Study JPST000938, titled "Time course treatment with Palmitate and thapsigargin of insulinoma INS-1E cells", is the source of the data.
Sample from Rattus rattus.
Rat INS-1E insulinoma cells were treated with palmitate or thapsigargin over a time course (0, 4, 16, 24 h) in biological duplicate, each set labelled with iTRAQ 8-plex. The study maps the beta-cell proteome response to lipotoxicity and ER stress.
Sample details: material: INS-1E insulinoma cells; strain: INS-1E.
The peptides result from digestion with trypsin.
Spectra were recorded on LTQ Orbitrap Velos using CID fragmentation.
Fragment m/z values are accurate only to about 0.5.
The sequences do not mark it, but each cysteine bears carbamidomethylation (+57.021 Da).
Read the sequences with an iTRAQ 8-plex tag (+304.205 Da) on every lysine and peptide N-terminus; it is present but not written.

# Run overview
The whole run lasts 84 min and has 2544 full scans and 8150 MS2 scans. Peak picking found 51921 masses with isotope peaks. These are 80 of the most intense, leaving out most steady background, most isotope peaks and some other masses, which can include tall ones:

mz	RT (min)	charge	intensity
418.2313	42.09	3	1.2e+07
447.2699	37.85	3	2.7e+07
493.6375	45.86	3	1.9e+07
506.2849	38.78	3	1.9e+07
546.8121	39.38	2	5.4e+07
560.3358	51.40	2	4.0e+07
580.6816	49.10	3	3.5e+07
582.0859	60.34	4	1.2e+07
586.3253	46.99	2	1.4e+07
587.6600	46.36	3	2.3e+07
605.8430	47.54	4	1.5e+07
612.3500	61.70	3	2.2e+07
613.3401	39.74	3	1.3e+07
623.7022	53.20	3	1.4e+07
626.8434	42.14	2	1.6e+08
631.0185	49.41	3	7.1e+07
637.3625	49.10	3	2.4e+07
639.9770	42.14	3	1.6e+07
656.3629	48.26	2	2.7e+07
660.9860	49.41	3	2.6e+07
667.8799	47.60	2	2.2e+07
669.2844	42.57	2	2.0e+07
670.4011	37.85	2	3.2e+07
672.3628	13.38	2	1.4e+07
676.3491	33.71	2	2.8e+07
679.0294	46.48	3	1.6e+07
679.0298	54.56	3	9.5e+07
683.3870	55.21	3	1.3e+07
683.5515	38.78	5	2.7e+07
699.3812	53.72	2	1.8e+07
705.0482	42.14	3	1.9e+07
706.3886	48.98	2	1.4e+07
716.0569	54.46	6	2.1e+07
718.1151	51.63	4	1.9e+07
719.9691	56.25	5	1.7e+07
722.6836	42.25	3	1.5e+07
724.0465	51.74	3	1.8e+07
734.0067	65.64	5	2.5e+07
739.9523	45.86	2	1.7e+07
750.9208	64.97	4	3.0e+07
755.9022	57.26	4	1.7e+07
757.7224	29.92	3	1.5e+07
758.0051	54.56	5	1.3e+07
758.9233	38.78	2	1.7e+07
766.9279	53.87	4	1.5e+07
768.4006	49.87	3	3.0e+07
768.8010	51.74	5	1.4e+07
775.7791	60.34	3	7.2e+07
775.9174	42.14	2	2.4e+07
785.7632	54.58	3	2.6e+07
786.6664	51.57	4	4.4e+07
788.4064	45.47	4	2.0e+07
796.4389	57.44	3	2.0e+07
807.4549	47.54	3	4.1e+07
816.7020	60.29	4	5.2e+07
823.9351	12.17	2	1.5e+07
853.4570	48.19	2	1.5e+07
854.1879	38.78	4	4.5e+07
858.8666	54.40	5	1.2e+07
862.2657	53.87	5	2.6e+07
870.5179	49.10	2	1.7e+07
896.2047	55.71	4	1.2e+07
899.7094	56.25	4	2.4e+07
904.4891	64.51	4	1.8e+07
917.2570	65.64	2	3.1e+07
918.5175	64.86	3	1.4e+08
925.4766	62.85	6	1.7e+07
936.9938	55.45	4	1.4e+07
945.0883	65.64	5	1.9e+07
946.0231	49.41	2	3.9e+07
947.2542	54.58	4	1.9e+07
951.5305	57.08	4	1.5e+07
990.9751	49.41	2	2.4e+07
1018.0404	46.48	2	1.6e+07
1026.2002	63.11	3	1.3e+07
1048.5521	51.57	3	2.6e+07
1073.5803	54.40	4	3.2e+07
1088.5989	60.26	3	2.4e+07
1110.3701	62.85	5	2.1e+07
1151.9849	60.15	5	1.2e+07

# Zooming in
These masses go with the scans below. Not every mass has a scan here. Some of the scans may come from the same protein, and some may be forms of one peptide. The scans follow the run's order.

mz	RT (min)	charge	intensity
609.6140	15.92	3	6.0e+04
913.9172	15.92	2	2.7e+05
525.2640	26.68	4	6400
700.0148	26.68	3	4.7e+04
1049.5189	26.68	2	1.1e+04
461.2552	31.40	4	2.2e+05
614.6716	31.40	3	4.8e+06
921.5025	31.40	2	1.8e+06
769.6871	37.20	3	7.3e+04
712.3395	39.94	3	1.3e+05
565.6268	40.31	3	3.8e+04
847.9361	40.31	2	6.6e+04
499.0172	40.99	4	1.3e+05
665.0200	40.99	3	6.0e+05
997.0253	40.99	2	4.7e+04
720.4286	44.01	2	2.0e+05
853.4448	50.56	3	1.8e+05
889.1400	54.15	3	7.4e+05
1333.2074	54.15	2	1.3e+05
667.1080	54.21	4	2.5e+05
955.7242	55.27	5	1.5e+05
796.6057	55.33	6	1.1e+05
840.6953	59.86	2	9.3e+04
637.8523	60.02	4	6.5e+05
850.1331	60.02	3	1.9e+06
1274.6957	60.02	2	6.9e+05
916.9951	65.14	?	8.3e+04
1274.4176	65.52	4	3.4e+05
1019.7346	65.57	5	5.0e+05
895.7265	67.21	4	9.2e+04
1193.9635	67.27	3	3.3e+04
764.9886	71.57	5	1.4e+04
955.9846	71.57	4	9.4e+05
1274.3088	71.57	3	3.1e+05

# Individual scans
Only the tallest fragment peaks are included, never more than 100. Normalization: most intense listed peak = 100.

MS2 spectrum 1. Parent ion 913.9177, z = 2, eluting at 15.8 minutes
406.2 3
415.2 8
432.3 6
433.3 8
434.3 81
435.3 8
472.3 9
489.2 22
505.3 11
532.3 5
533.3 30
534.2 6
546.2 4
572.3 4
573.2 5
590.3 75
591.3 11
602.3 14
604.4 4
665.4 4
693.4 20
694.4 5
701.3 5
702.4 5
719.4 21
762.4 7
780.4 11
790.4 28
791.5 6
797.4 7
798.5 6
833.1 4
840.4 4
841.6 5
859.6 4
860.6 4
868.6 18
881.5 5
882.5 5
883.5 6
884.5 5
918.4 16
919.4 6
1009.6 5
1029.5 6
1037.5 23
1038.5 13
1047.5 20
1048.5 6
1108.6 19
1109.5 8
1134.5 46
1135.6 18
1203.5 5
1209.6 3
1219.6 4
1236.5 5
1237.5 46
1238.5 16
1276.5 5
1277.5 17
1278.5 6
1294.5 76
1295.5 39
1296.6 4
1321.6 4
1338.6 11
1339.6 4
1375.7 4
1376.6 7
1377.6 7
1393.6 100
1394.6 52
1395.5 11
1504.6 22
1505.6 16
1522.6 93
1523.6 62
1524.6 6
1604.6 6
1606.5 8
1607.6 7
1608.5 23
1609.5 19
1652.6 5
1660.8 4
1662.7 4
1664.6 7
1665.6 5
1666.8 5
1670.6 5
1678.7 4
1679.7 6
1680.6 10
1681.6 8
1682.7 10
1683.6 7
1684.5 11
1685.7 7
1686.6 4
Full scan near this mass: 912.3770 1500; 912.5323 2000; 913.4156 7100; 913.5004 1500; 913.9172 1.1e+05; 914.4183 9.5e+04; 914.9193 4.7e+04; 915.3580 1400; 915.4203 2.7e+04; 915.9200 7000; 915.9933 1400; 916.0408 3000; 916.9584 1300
Matches:
1) EVCSEQAETGPCR, 0.99
Peak identities: 406.2 a1, 415.2 y3-NH3, 432.3 y3, 434.3 b1, 435.3 b1 iso1, 472.3 y4-NH3, 489.2 y4, 505.3 a2, 533.3 b2, 534.2 b2 iso1, 572.3 y5-H2O, 573.2 y5-NH3, 590.3 y5, 591.3 y5 iso1, 665.4 a3, 693.4 b3, 694.4 b3 iso1, 701.3 y6-H2O, 719.4 y6, 762.4 b4-H2O, 780.4 b4, 790.4 y7, 791.5 y7 iso1, 881.5 a5, 918.4 y8, 919.4 y8 iso1, 1029.5 y9-H2O, 1037.5 b6, 1038.5 b6 iso1, 1047.5 y9, 1048.5 y9 iso1, 1108.6 b7, 1109.5 b7 iso1, 1134.5 y10, 1135.6 y10 iso1, 1209.6 a8, 1219.6 b8-H2O, 1237.5 b8, 1238.5 b8 iso1, 1276.5 y11-H2O, 1277.5 y11-NH3, 1278.5 y11-NH3 iso1, 1294.5 y11, 1295.5 y11 iso1, 1321.6 b9-NH3, 1338.6 b9, 1339.6 b9 iso1, 1375.7 y12-H2O, 1376.6 y12-NH3, 1393.6 y12, 1394.6 y12 iso1, 1652.6 b12

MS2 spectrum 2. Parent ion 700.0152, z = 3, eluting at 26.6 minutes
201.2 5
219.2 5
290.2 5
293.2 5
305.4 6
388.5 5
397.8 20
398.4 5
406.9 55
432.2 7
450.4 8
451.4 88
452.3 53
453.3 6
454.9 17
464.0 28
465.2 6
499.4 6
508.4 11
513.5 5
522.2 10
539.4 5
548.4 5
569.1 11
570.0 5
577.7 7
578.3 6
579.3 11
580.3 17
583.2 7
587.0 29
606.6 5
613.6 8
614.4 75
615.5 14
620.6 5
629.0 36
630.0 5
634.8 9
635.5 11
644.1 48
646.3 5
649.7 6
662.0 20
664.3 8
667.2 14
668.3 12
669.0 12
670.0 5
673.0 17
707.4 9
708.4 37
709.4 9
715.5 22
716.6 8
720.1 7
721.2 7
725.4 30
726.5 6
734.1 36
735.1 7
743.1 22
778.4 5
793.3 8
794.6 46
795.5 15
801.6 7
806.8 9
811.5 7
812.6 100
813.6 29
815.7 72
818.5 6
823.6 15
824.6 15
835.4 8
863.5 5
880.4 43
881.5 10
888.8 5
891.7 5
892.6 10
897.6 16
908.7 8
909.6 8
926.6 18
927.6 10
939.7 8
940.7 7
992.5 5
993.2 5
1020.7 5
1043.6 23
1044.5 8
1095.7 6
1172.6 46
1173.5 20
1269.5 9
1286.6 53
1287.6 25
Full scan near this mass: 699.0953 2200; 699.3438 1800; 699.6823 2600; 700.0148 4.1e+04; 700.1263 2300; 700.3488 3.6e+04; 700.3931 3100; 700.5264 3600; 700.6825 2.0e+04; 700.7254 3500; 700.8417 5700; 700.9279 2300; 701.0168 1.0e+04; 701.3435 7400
Matches:
1) M(ox)QQN(deam)GYENPTYK, 0.95
Peak identities: 406.9 y4^2, 451.4 y1, 464.0 y5^2, 522.2 b6^2, 580.3 b2, 587.0 b7^2, 614.4 y2, 615.5 y2 iso1, 644.1 b8^2, 708.4 b3, 709.4 b3 iso1, 715.5 y3, 716.6 y3 iso1, 734.1 b10-H2O^2, 743.1 b10^2, 794.6 y4-H2O, 812.6 y4, 813.6 y4 iso1, 815.7 b11-H2O^2, 824.6 b11^2, 863.5 b5-NH3, 880.4 b5, 881.5 b5 iso1, 908.7 y5-H2O, 909.6 y5-NH3, 926.6 y5, 927.6 y5 iso1, 1043.6 b6, 1044.5 b6 iso1, 1172.6 b7, 1173.5 b7 iso1, 1286.6 b8, 1287.6 b8 iso1

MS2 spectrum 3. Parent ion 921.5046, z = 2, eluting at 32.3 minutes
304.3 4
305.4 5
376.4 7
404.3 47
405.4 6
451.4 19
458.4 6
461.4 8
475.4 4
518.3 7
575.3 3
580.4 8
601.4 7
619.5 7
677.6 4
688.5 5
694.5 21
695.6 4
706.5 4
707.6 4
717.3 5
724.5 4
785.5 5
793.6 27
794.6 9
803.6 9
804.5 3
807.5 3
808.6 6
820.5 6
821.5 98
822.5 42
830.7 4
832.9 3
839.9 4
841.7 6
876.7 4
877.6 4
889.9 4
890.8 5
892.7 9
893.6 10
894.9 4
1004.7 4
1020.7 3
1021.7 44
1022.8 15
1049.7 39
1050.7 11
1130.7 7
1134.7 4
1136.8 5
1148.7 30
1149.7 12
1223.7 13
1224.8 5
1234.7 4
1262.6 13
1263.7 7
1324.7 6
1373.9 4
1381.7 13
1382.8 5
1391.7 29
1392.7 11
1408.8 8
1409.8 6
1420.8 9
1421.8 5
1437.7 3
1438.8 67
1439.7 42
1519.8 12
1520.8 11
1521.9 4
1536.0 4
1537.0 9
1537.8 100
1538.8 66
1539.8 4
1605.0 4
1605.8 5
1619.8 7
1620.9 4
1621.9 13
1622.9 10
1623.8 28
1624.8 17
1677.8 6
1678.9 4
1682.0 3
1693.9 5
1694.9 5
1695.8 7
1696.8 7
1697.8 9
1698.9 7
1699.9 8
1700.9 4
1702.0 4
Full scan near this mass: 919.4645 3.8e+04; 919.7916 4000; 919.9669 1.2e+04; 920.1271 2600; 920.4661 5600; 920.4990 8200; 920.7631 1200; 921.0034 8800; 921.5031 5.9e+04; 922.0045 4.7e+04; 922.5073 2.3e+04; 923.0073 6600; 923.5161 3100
Matches:
1) VGGTSDVEVNEK, 0.99
Peak identities: 376.4 a1, 404.3 b1, 405.4 b1 iso1, 451.4 y1, 461.4 b2, 518.3 b3, 580.4 y2, 601.4 b4-H2O, 619.5 b4, 688.5 b5-H2O, 694.5 y3, 695.6 y3 iso1, 706.5 b5, 793.6 y4, 794.6 y4 iso1, 821.5 b6, 822.5 b6 iso1, 1021.7 y6, 1022.8 y6 iso1, 1049.7 b8, 1050.7 b8 iso1, 1130.7 b9-H2O, 1136.8 y7, 1148.7 b9, 1149.7 b9 iso1, 1223.7 y8, 1224.8 y8 iso1, 1234.7 a10, 1262.6 b10, 1263.7 b10 iso1, 1324.7 y9, 1373.9 b11-H2O, 1381.7 y10, 1382.8 y10 iso1, 1391.7 b11, 1392.7 b11 iso1, 1420.8 y11-H2O, 1438.8 y11, 1439.7 y11 iso1

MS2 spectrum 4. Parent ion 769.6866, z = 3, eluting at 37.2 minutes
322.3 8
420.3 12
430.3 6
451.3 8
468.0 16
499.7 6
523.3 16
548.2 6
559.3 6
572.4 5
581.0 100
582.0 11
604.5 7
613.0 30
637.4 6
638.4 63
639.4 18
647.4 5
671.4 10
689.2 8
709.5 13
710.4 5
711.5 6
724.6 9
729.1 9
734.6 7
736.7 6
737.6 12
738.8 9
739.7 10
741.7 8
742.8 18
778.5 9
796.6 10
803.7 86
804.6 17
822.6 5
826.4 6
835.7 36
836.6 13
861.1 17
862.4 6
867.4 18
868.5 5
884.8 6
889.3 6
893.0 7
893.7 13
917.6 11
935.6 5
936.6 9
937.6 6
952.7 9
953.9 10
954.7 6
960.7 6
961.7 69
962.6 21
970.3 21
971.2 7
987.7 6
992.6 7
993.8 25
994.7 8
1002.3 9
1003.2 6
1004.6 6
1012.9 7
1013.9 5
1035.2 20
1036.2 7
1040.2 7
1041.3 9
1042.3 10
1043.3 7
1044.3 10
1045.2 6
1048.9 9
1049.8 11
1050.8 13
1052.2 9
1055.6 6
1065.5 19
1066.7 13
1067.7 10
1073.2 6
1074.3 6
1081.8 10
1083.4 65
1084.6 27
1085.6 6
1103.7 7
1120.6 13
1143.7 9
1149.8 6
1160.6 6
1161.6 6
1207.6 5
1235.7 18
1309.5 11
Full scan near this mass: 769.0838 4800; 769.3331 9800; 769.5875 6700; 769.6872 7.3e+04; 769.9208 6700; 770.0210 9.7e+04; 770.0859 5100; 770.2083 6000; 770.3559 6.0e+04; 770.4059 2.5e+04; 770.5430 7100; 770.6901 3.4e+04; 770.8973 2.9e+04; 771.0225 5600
Matches:
1) W(diox)DASASEPEYM(ox)EEVRR, 0.85
2) W(diox)DASASEP(ox)EYMEEVRR, 0.05
Peak identities (first sequence): 430.3 y3, 523.3 b1, 559.3 y4, 613.0 y9^2, 638.4 b2, 639.4 b2 iso1, 671.4 y5-NH3, 709.5 b3, 710.4 b3 iso1, 796.6 b4, 835.7 y14^2, 867.4 b5, 868.5 b5 iso1, 893.0 y15^2, 936.6 b6-H2O, 937.6 b6-H2O iso1, 954.7 b6, 1065.5 b7-H2O, 1066.7 b7-H2O iso1, 1083.4 b7, 1084.6 b7 iso1, 1309.5 b9

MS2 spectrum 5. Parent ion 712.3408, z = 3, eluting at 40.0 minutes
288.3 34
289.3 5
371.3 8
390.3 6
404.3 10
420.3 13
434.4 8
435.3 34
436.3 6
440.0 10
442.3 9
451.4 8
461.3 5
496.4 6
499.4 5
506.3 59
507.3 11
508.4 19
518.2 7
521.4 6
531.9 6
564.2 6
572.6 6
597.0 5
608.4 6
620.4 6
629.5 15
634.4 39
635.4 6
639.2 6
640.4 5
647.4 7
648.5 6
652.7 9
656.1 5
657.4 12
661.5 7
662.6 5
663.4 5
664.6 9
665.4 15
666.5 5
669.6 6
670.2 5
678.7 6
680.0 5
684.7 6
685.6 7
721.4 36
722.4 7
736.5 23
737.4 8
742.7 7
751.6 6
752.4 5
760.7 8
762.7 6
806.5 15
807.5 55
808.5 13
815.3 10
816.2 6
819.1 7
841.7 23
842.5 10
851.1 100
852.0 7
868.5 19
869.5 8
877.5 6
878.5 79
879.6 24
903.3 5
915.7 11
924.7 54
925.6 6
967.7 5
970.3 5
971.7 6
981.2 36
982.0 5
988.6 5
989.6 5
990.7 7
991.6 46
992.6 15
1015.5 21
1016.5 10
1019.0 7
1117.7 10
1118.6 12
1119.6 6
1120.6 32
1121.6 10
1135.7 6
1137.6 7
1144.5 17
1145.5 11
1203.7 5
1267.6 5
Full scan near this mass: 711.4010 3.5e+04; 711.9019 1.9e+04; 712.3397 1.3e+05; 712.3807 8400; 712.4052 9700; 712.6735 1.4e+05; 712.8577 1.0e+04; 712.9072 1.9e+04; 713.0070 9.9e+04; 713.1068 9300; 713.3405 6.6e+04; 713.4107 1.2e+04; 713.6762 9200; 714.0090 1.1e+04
Matches: not identified

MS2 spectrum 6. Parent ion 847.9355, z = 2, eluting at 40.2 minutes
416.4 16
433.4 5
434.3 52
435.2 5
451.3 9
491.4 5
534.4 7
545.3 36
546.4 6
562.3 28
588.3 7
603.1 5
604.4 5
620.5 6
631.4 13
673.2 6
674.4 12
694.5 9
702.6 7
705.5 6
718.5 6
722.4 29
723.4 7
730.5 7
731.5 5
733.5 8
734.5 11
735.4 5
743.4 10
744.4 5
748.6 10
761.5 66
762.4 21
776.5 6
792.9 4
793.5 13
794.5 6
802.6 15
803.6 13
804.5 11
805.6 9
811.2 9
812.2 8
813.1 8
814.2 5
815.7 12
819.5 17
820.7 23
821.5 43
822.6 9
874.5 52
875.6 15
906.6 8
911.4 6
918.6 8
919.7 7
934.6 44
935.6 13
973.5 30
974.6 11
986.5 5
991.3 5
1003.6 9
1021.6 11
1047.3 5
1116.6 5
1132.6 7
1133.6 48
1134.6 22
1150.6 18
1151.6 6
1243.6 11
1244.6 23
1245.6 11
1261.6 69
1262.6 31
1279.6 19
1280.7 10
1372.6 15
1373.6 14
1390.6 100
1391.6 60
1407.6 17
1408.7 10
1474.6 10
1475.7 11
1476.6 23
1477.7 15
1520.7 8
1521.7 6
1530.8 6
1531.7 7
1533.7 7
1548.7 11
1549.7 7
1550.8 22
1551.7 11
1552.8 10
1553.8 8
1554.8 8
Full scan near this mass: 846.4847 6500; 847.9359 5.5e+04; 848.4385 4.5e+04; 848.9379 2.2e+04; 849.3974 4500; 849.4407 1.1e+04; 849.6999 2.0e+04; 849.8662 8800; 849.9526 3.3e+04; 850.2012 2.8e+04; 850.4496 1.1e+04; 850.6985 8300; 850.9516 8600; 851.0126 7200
Matches:
1) EQCVLSEEQIR, 0.99
Peak identities: 416.4 y3, 434.3 b1, 435.2 b1 iso1, 534.4 a2, 545.3 y4, 546.4 y4 iso1, 562.3 b2, 631.4 y10^2, 674.4 y5, 694.5 a3, 722.4 b3, 723.4 b3 iso1, 743.4 y6-H2O, 761.5 y6, 762.4 y6 iso1, 821.5 b4, 822.6 b4 iso1, 874.5 y7, 875.6 y7 iso1, 934.6 b5, 935.6 b5 iso1, 973.5 y8, 974.6 y8 iso1, 1003.6 b6-H2O, 1021.6 b6, 1116.6 y9-NH3, 1132.6 b7-H2O, 1133.6 y9, 1134.6 y9 iso1, 1150.6 b7, 1151.6 b7 iso1, 1244.6 y10-NH3, 1245.6 y10-NH3 iso1, 1261.6 y10, 1262.6 y10 iso1, 1279.6 b8, 1280.7 b8 iso1, 1390.6 b9-NH3, 1391.6 b9-NH3 iso1, 1407.6 b9, 1408.7 b9 iso1, 1520.7 b10, 1521.7 b10 iso1

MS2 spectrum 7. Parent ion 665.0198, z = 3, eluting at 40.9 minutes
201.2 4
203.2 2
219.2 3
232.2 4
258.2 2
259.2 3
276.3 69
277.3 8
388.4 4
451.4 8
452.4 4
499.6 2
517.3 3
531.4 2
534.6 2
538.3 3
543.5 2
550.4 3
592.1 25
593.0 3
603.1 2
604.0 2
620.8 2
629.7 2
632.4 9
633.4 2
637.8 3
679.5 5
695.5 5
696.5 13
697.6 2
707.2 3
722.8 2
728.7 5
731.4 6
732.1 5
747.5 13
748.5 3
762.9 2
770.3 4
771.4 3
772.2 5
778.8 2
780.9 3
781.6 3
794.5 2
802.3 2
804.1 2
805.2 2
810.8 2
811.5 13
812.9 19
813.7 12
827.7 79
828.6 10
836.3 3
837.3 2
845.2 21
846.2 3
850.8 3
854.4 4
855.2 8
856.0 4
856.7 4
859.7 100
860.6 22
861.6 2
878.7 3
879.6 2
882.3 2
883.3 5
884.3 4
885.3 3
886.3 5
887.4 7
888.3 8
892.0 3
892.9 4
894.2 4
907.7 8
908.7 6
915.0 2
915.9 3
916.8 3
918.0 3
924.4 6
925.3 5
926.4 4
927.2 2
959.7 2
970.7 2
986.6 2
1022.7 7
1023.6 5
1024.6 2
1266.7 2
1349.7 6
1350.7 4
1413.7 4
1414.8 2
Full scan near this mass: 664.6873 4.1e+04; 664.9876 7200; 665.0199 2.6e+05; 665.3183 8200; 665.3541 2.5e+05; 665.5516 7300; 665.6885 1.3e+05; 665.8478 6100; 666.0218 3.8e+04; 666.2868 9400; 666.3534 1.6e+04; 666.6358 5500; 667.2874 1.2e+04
Matches:
1) M(ox)EDDLVKFDTR, 0.99
Peak identities: 259.2 y2-NH3, 276.3 y2, 538.3 y4, 592.1 y7^2, 696.5 b3, 697.6 b3 iso1, 707.2 y9^2, 728.7 b7^2, 811.5 b4, 859.7 b9^2, 924.4 b5, 970.7 y5

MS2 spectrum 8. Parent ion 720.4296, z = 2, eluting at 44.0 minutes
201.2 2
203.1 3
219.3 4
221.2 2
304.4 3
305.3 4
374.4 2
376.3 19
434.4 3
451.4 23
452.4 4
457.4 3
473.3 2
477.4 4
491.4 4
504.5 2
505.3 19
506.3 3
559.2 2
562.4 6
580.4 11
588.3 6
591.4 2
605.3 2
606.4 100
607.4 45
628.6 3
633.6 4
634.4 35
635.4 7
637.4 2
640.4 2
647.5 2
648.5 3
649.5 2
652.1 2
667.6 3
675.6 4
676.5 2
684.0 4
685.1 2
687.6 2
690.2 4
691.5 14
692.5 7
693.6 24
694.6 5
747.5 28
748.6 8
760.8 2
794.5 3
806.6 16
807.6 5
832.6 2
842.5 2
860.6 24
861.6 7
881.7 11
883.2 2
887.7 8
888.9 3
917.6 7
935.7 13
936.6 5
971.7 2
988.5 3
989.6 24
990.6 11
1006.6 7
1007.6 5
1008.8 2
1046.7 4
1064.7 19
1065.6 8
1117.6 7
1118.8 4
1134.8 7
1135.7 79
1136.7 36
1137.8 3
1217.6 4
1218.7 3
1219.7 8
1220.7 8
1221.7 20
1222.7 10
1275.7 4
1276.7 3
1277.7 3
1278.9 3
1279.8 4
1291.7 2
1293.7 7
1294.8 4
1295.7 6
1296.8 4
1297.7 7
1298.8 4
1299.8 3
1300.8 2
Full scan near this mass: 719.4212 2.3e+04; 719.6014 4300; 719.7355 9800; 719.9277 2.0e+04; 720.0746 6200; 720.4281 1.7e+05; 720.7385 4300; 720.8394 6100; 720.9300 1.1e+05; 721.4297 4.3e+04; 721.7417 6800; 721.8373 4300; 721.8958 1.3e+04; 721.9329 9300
Matches: no reliable match

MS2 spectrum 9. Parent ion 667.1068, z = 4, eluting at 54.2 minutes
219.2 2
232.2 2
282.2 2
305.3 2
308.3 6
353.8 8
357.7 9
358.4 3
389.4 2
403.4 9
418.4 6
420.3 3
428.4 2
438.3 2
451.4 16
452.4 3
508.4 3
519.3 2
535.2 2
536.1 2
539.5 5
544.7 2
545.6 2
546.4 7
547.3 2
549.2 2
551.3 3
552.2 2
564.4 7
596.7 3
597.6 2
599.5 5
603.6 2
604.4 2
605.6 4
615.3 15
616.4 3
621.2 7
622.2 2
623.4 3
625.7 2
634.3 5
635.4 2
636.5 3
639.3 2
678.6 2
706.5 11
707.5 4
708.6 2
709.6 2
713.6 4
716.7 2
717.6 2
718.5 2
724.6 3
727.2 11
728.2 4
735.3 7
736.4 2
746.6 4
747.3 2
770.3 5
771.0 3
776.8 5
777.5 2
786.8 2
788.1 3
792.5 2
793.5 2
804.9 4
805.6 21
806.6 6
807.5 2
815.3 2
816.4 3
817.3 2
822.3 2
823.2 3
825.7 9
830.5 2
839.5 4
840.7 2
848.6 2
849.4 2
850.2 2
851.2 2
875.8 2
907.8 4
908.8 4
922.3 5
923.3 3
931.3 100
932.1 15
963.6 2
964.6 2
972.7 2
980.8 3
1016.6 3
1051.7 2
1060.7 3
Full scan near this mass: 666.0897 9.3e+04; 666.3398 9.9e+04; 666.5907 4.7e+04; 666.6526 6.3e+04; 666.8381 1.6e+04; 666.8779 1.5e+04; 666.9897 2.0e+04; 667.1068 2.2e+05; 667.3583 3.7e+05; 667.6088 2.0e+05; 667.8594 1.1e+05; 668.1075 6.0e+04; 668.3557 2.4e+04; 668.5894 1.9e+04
Matches:
1) LQCVPNPELLQTEDCLK, 0.99
Peak identities: 353.8 b3^2 or y3-H2O^2, 403.4 b4^2, 418.4 b1, 451.4 y1, 452.4 y1 iso1, 546.4 b2, 547.3 b2 iso1, 564.4 y2, 706.5 b3 or y3-H2O, 724.6 y3, 805.6 b4, 806.6 b4 iso1, 825.7 y11^2, 839.5 y4, 840.7 y4 iso1, 931.3 y13^2, 1016.6 b6, 1060.7 y15^2

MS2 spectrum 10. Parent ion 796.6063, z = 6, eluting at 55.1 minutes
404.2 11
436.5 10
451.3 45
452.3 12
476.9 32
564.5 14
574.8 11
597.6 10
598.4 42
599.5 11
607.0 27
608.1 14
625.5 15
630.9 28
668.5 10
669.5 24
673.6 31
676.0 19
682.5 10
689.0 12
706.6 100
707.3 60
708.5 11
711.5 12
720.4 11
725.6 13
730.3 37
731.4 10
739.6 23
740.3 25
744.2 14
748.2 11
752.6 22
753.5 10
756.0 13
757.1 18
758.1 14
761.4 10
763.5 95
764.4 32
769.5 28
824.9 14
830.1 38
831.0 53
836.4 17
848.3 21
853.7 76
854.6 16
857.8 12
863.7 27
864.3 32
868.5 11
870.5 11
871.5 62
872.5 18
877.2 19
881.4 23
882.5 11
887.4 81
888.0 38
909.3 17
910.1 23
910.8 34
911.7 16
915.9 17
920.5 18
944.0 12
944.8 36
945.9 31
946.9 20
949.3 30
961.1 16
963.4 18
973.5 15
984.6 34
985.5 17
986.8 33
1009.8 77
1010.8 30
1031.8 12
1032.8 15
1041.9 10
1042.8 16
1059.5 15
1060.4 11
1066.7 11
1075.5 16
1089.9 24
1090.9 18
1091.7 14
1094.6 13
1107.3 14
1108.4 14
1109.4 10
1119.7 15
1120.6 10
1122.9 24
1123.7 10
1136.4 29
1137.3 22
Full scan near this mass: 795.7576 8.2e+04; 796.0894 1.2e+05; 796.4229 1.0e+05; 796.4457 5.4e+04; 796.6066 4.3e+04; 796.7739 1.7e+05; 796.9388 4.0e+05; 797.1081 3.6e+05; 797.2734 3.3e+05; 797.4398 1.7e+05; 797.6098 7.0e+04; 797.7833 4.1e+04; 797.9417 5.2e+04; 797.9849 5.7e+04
Matches:
1) QSKPVTTPEEIAQVATISANGDKDIGNIISDAM(ox)K, 0.99
Peak identities: 451.3 y1, 452.3 y1 iso1, 476.9 b3^2, 598.4 y2, 599.5 y2 iso1, 669.5 y3, 853.7 b10^2, 871.5 y5, 872.5 y5 iso1, 984.6 y6, 985.5 y6 iso1, 1009.8 b13^2

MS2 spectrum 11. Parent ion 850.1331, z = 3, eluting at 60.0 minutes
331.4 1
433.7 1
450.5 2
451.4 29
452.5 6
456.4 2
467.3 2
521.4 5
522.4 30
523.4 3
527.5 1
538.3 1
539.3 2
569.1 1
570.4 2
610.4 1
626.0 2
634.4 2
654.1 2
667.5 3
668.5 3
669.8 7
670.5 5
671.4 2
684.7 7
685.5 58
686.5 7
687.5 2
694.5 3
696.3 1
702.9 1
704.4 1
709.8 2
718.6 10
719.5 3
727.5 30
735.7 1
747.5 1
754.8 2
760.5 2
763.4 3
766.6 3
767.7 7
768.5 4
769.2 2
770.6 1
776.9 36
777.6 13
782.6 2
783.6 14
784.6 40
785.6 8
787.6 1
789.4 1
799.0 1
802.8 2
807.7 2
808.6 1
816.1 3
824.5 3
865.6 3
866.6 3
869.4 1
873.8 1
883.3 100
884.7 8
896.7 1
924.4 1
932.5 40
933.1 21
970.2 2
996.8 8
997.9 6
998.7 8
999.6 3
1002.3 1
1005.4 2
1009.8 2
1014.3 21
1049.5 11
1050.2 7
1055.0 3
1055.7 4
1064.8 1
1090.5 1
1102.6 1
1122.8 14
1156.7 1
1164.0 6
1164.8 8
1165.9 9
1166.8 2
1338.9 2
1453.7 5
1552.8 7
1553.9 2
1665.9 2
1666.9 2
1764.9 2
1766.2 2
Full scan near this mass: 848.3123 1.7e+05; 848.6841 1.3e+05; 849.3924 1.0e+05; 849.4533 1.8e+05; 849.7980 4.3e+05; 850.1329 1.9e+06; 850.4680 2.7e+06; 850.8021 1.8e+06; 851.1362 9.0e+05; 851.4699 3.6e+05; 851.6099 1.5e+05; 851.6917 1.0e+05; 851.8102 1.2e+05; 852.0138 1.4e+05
Matches:
1) FW(diox)ITNGPDADVLVVYAK, 0.85
2) none of these, 0.15
Peak identities: 451.4 y1, 522.4 y2, 523.4 y2 iso1, 634.4 b8^2, 667.5 y3-H2O, 668.5 y3-NH3, 670.5 b2, 671.4 b2 iso1, 685.5 y3, 686.5 y3 iso1, 718.6 b10-H2O^2, 727.5 b10^2, 766.6 y4-H2O, 776.9 b11^2, 783.6 b3, 784.6 y4, 785.6 y4 iso1, 865.6 y5-H2O, 883.3 b13^2, 884.7 b4, 932.5 b14^2, 996.8 y6, 997.9 y6 iso1, 998.7 b5, 999.6 b5 iso1, 1014.3 b15^2, 1049.5 y16^2 or b16^2, 1055.7 b6, 1338.9 b9, 1453.7 b10, 1552.8 b11, 1553.9 b11 iso1, 1665.9 b12, 1666.9 b12 iso1

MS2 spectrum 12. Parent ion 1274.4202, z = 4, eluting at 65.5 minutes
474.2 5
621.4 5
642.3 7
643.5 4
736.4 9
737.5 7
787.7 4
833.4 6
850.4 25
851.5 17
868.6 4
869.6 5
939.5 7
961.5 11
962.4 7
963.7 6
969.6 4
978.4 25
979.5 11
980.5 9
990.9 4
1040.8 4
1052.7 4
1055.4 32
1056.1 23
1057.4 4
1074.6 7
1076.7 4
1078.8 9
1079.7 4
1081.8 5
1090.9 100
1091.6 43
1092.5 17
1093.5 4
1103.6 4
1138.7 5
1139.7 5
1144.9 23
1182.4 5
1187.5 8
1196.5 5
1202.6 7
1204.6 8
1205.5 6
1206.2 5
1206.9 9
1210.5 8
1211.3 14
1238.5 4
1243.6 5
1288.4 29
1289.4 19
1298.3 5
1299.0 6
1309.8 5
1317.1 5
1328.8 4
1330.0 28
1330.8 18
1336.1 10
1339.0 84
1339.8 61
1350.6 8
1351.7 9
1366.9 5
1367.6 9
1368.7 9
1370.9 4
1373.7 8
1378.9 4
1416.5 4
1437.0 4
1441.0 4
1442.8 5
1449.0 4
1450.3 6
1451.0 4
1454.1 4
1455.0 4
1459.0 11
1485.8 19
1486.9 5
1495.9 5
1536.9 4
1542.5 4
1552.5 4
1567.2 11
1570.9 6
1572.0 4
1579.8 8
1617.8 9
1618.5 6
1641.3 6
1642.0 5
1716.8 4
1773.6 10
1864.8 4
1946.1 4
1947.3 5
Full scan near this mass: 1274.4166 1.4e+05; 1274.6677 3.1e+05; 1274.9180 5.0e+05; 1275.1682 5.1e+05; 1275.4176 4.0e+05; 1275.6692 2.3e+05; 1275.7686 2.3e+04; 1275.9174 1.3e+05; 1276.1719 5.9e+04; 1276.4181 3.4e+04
Matches:
1) KLLDQCENQELEAPGGIATPPVYGQLLALYLLQNDM(ox)NNAR, 0.99
Peak identities: 474.2 y4, 621.4 y5, 736.4 y6, 850.4 y7, 851.5 y7 iso1, 869.6 b9^2, 963.7 b3, 978.4 y8, 979.5 y8 iso1, 1055.4 b12^2, 1078.8 b4, 1079.7 b4 iso1, 1090.9 b13^2, 1091.6 y9, 1092.5 y9 iso1, 1204.6 y10, 1205.5 y10 iso1, 1206.9 b5, 1288.4 b18^2, 1339.0 b19^2, 1350.6 y11-NH3, 1366.9 b6, 1367.6 y11, 1368.7 y11 iso1, 1485.8 b22^2, 1495.9 b7, 1567.2 b23^2

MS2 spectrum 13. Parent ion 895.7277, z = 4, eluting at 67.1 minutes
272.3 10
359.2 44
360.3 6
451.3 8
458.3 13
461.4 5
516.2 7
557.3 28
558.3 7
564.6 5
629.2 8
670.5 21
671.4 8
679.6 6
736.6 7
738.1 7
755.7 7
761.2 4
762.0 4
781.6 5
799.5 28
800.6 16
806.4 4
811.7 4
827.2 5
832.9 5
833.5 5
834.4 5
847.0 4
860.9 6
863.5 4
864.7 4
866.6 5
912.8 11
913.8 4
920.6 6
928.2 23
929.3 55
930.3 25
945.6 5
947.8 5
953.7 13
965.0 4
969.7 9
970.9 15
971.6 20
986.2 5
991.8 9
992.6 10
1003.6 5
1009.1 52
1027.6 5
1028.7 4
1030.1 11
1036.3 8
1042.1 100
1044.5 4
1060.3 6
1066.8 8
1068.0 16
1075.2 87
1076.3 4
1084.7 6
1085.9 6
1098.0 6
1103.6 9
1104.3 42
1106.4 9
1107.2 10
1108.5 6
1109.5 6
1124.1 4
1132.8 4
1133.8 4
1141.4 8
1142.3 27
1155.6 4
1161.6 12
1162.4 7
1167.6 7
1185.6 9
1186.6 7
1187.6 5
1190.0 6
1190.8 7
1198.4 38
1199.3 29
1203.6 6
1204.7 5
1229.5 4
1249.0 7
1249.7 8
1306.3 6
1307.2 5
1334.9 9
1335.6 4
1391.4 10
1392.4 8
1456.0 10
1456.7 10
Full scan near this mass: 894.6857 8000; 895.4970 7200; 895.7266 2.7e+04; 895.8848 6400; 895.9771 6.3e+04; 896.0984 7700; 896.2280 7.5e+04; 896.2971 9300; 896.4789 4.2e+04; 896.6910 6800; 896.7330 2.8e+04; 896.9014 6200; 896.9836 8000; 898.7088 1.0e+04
Matches:
1) TW(diox)ELSLYELQRTPQEAITDGLEIVVSPR, 0.80
2) none of these, 0.20
Peak identities: 272.3 y2, 359.2 y3, 360.3 y3 iso1, 458.3 y4, 557.3 y5, 558.3 y5 iso1, 670.5 y6, 671.4 y6 iso1, 799.5 y7, 800.6 y7 iso1, 866.6 b4, 912.8 y8, 913.8 y8 iso1, 929.3 b12^2, 953.7 b5, 969.7 y9, 1066.8 b6 or y10-H2O, 1084.7 y10, 1106.4 b15^2, 1141.4 b16^2, 1185.6 y11, 1186.6 y11 iso1, 1198.4 b17^2, 1334.9 b20^2, 1391.4 b21^2, 1456.0 b22^2

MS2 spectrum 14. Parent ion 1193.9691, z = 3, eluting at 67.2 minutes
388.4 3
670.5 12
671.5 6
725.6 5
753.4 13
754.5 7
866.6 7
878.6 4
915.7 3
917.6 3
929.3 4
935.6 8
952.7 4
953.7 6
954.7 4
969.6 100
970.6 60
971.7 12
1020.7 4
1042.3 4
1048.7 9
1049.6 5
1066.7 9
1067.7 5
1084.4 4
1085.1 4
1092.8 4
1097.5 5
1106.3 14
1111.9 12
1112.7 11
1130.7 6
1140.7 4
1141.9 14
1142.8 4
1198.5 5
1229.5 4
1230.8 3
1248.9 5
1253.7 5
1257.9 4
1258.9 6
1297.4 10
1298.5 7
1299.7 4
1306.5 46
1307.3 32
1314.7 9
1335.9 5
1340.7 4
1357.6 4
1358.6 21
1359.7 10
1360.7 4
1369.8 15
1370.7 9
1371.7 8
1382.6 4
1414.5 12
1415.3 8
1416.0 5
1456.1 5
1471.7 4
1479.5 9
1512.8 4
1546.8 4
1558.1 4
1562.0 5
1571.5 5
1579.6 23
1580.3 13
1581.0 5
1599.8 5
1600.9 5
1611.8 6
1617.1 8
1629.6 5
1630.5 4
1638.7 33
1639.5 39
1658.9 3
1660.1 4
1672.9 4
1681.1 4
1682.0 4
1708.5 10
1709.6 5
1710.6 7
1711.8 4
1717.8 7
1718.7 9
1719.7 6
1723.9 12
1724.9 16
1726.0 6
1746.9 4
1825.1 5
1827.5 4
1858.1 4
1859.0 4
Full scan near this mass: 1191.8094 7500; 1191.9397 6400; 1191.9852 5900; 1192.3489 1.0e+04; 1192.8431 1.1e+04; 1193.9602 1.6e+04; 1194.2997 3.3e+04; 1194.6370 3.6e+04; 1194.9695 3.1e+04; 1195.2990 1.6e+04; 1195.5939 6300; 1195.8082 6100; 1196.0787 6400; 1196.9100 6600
Matches:
1) TW(diox)ELSLYELQRTPQEAITDGLEIVVSPR, 0.85
2) none of these, 0.15
Peak identities: 670.5 y6, 671.5 y6 iso1, 753.4 b3, 754.5 b3 iso1, 866.6 b4, 878.6 b11^2, 969.6 y9, 970.6 y9 iso1, 1066.7 b6 or y10-H2O, 1106.3 b15^2, 1111.9 y20^2, 1141.9 b16^2, 1257.9 y22^2, 1297.4 b19-H2O^2, 1306.5 b19^2, 1340.7 b8-H2O, 1358.6 b8, 1359.7 b8 iso1, 1369.8 y13, 1370.7 y13 iso1, 1414.5 y25^2, 1562.0 b24^2, 1599.8 b10, 1600.9 b10 iso1, 1723.9 y16, 1825.1 y17

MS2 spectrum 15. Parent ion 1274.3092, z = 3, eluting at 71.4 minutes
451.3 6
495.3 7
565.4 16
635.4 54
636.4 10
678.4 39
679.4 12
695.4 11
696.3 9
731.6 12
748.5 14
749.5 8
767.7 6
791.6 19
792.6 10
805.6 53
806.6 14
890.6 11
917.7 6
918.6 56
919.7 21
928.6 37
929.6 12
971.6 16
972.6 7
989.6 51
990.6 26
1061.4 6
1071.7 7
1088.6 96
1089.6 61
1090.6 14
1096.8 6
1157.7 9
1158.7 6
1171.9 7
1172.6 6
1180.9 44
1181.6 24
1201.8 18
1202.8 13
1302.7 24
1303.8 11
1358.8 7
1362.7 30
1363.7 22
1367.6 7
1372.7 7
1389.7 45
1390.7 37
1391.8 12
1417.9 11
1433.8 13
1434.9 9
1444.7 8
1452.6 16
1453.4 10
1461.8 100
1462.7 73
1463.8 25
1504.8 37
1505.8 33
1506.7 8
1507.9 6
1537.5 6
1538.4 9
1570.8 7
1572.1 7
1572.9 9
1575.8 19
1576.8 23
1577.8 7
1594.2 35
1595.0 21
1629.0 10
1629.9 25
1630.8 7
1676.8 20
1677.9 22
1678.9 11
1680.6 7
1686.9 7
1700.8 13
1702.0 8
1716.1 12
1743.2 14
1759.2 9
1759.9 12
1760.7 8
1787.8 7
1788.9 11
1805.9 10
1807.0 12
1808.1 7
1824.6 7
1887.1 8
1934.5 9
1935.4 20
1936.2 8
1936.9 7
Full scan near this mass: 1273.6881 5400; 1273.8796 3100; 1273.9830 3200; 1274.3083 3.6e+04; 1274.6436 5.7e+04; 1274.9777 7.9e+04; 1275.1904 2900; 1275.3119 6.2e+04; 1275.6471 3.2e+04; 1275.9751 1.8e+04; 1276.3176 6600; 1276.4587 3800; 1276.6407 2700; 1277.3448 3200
Matches:
1) SAGDLGIAVCNVPAASVEETADSTLCHILNLYR, 0.99
Peak identities: 451.3 y3, 495.3 b8^2, 565.4 y4, 635.4 b4, 636.4 b4 iso1, 678.4 y5, 679.4 y5 iso1, 695.4 y11^2, 731.6 y19^3 or b12^2, 748.5 b5, 749.5 b5 iso1, 791.6 y6, 792.6 y6 iso1, 805.6 b6, 806.6 b6 iso1, 890.6 a7, 918.6 b7, 919.7 b7 iso1, 928.6 y7, 929.6 y7 iso1, 971.6 b8-H2O, 972.6 b8-H2O iso1, 989.6 b8, 990.6 b8 iso1, 1061.4 y18^2, 1088.6 b9 or y8, 1096.8 y19^2, 1180.9 y21^2, 1201.8 y9, 1202.8 y9 iso1, 1302.7 y10, 1303.8 y10 iso1, 1362.7 b11, 1363.7 b11 iso1, 1372.7 y11-NH3, 1389.7 y11, 1390.7 y11 iso1, 1433.8 a12, 1444.7 b12-NH3, 1452.6 y26^2, 1461.8 b12, 1462.7 b12 iso1, 1504.8 y12, 1505.8 y12 iso1, 1537.5 y28^2, 1575.8 y13, 1594.2 y29^2, 1629.0 b29^2, 1629.9 b14, 1630.8 b14 iso1, 1676.8 y14, 1677.9 y14 iso1, 1700.8 b15, 1702.0 b15 iso1, 1788.9 y15-NH3, 1805.9 y15, 1807.0 y15 iso1, 1887.1 b17

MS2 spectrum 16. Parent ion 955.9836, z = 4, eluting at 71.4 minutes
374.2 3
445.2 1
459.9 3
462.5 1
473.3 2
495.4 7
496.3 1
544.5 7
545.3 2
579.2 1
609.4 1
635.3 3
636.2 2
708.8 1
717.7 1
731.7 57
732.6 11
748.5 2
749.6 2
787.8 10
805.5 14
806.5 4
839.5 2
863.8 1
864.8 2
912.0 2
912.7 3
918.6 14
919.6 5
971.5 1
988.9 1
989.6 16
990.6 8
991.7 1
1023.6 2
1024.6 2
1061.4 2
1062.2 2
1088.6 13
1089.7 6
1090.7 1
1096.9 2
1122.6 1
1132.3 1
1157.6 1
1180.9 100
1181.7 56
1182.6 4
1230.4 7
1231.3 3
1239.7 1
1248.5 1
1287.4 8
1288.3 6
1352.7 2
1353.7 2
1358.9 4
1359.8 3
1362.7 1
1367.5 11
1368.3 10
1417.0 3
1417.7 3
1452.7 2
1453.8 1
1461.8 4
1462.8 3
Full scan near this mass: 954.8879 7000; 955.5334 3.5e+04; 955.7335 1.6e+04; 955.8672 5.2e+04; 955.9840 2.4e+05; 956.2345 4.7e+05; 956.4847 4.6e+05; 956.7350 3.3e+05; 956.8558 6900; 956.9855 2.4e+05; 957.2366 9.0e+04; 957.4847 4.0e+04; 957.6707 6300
The same neutral mass as scan 15, in a different charge state and at about the same time. Recurring here: scan 15's b4, b5, b6, b7, b8, b12 and y21^2.
Matches:
1) SAGDLGIAVCNVPAASVEETADSTLCHILNLYR, 0.90
Peak identities: 635.3 b4, 731.7 y19^3 or b12^2, 748.5 b5, 749.6 b5 iso1, 787.8 y21^3, 805.5 b6, 806.5 b6 iso1, 918.6 b7, 919.6 b7 iso1, 989.6 b8, 990.6 b8 iso1, 1088.6 y8 or b9, 1180.9 y21^2, 1230.4 y22^2, 1287.4 y23^2, 1367.5 y24^2 or b25^2, 1417.0 y25^2, 1461.8 b12, 1462.8 b12 iso1

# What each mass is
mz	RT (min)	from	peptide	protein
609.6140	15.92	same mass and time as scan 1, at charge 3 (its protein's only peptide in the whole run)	EVCSEQAETGPCR	App (rests on one peptide)
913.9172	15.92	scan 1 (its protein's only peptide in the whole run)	EVCSEQAETGPCR	App (rests on one peptide)
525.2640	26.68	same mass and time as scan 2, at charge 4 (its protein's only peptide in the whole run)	M(ox)QQN(deam)GYENPTYK	App (rests on one peptide)
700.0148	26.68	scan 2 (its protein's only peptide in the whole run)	M(ox)QQN(deam)GYENPTYK	App (rests on one peptide)
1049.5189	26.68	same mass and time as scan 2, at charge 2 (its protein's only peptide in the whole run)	M(ox)QQN(deam)GYENPTYK	App (rests on one peptide)
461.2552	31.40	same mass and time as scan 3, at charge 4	VGGTSDVEVNEK	Hspd1
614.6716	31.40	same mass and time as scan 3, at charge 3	VGGTSDVEVNEK	Hspd1
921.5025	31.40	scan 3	VGGTSDVEVNEK	Hspd1
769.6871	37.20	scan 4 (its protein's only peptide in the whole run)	W(diox)DASASEPEYM(ox)EEVRR (site uncertain)	Mfn2 (rests on one peptide)
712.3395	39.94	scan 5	not assigned	-
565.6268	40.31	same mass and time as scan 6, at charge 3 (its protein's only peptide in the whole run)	EQCVLSEEQIR	Nr1h2 (rests on one peptide)
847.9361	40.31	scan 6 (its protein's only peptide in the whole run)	EQCVLSEEQIR	Nr1h2 (rests on one peptide)
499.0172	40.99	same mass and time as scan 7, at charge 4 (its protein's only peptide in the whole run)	M(ox)EDDLVKFDTR	Rrp1b (rests on one peptide)
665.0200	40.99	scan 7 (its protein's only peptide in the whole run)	M(ox)EDDLVKFDTR	Rrp1b (rests on one peptide)
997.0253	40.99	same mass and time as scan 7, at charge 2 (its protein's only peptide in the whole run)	M(ox)EDDLVKFDTR	Rrp1b (rests on one peptide)
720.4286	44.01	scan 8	not assigned	-
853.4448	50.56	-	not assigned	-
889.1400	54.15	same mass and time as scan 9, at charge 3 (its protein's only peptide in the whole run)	LQCVPNPELLQTEDCLK	Vac14 (rests on one peptide)
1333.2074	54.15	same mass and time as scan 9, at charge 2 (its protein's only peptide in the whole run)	LQCVPNPELLQTEDCLK	Vac14 (rests on one peptide)
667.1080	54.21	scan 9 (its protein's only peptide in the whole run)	LQCVPNPELLQTEDCLK	Vac14 (rests on one peptide)
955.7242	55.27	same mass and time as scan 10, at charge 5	QSKPVTTPEEIAQVATISANGDKDIGNIISDAM(ox)K	Hspd1
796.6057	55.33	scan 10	QSKPVTTPEEIAQVATISANGDKDIGNIISDAM(ox)K	Hspd1
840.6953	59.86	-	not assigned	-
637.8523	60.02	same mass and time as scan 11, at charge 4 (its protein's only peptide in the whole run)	FW(diox)ITNGPDADVLVVYAK	Ivd (rests on one peptide)
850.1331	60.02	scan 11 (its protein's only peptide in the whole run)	FW(diox)ITNGPDADVLVVYAK	Ivd (rests on one peptide)
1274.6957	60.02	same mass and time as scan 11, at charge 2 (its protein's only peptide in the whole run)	FW(diox)ITNGPDADVLVVYAK	Ivd (rests on one peptide)
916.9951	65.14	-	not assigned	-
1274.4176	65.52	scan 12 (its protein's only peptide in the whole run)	KLLDQCENQELEAPGGIATPPVYGQLLALYLLQNDM(ox)NNAR	Cops8 (rests on one peptide)
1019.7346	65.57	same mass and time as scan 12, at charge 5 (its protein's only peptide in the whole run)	KLLDQCENQELEAPGGIATPPVYGQLLALYLLQNDM(ox)NNAR	Cops8 (rests on one peptide)
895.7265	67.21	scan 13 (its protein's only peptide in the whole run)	TW(diox)ELSLYELQRTPQEAITDGLEIVVSPR (uncertain)	Rnf2, if the peptide is right (rests on one peptide)
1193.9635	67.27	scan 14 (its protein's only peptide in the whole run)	TW(diox)ELSLYELQRTPQEAITDGLEIVVSPR	Rnf2 (rests on one peptide)
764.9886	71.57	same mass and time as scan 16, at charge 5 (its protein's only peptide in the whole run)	SAGDLGIAVCNVPAASVEETADSTLCHILNLYR	Ctbp1 (rests on one peptide)
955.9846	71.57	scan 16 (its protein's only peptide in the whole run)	SAGDLGIAVCNVPAASVEETADSTLCHILNLYR	Ctbp1 (rests on one peptide)
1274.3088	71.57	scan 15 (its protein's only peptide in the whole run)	SAGDLGIAVCNVPAASVEETADSTLCHILNLYR	Ctbp1 (rests on one peptide)

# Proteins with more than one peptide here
- Scans 1 and 2: 2 peptides of Amyloid-beta precursor protein (App, P08592, Rattus norvegicus). These scans cover residues 289-301 and 752-763 of its 770 residues.
- Scans 3 and 10: 2 peptides of 60 kDa heat shock protein, mitochondrial (Hspd1, P63039, Rattus norvegicus). These scans cover residues 158-191 and 406-417 of its 573 residues.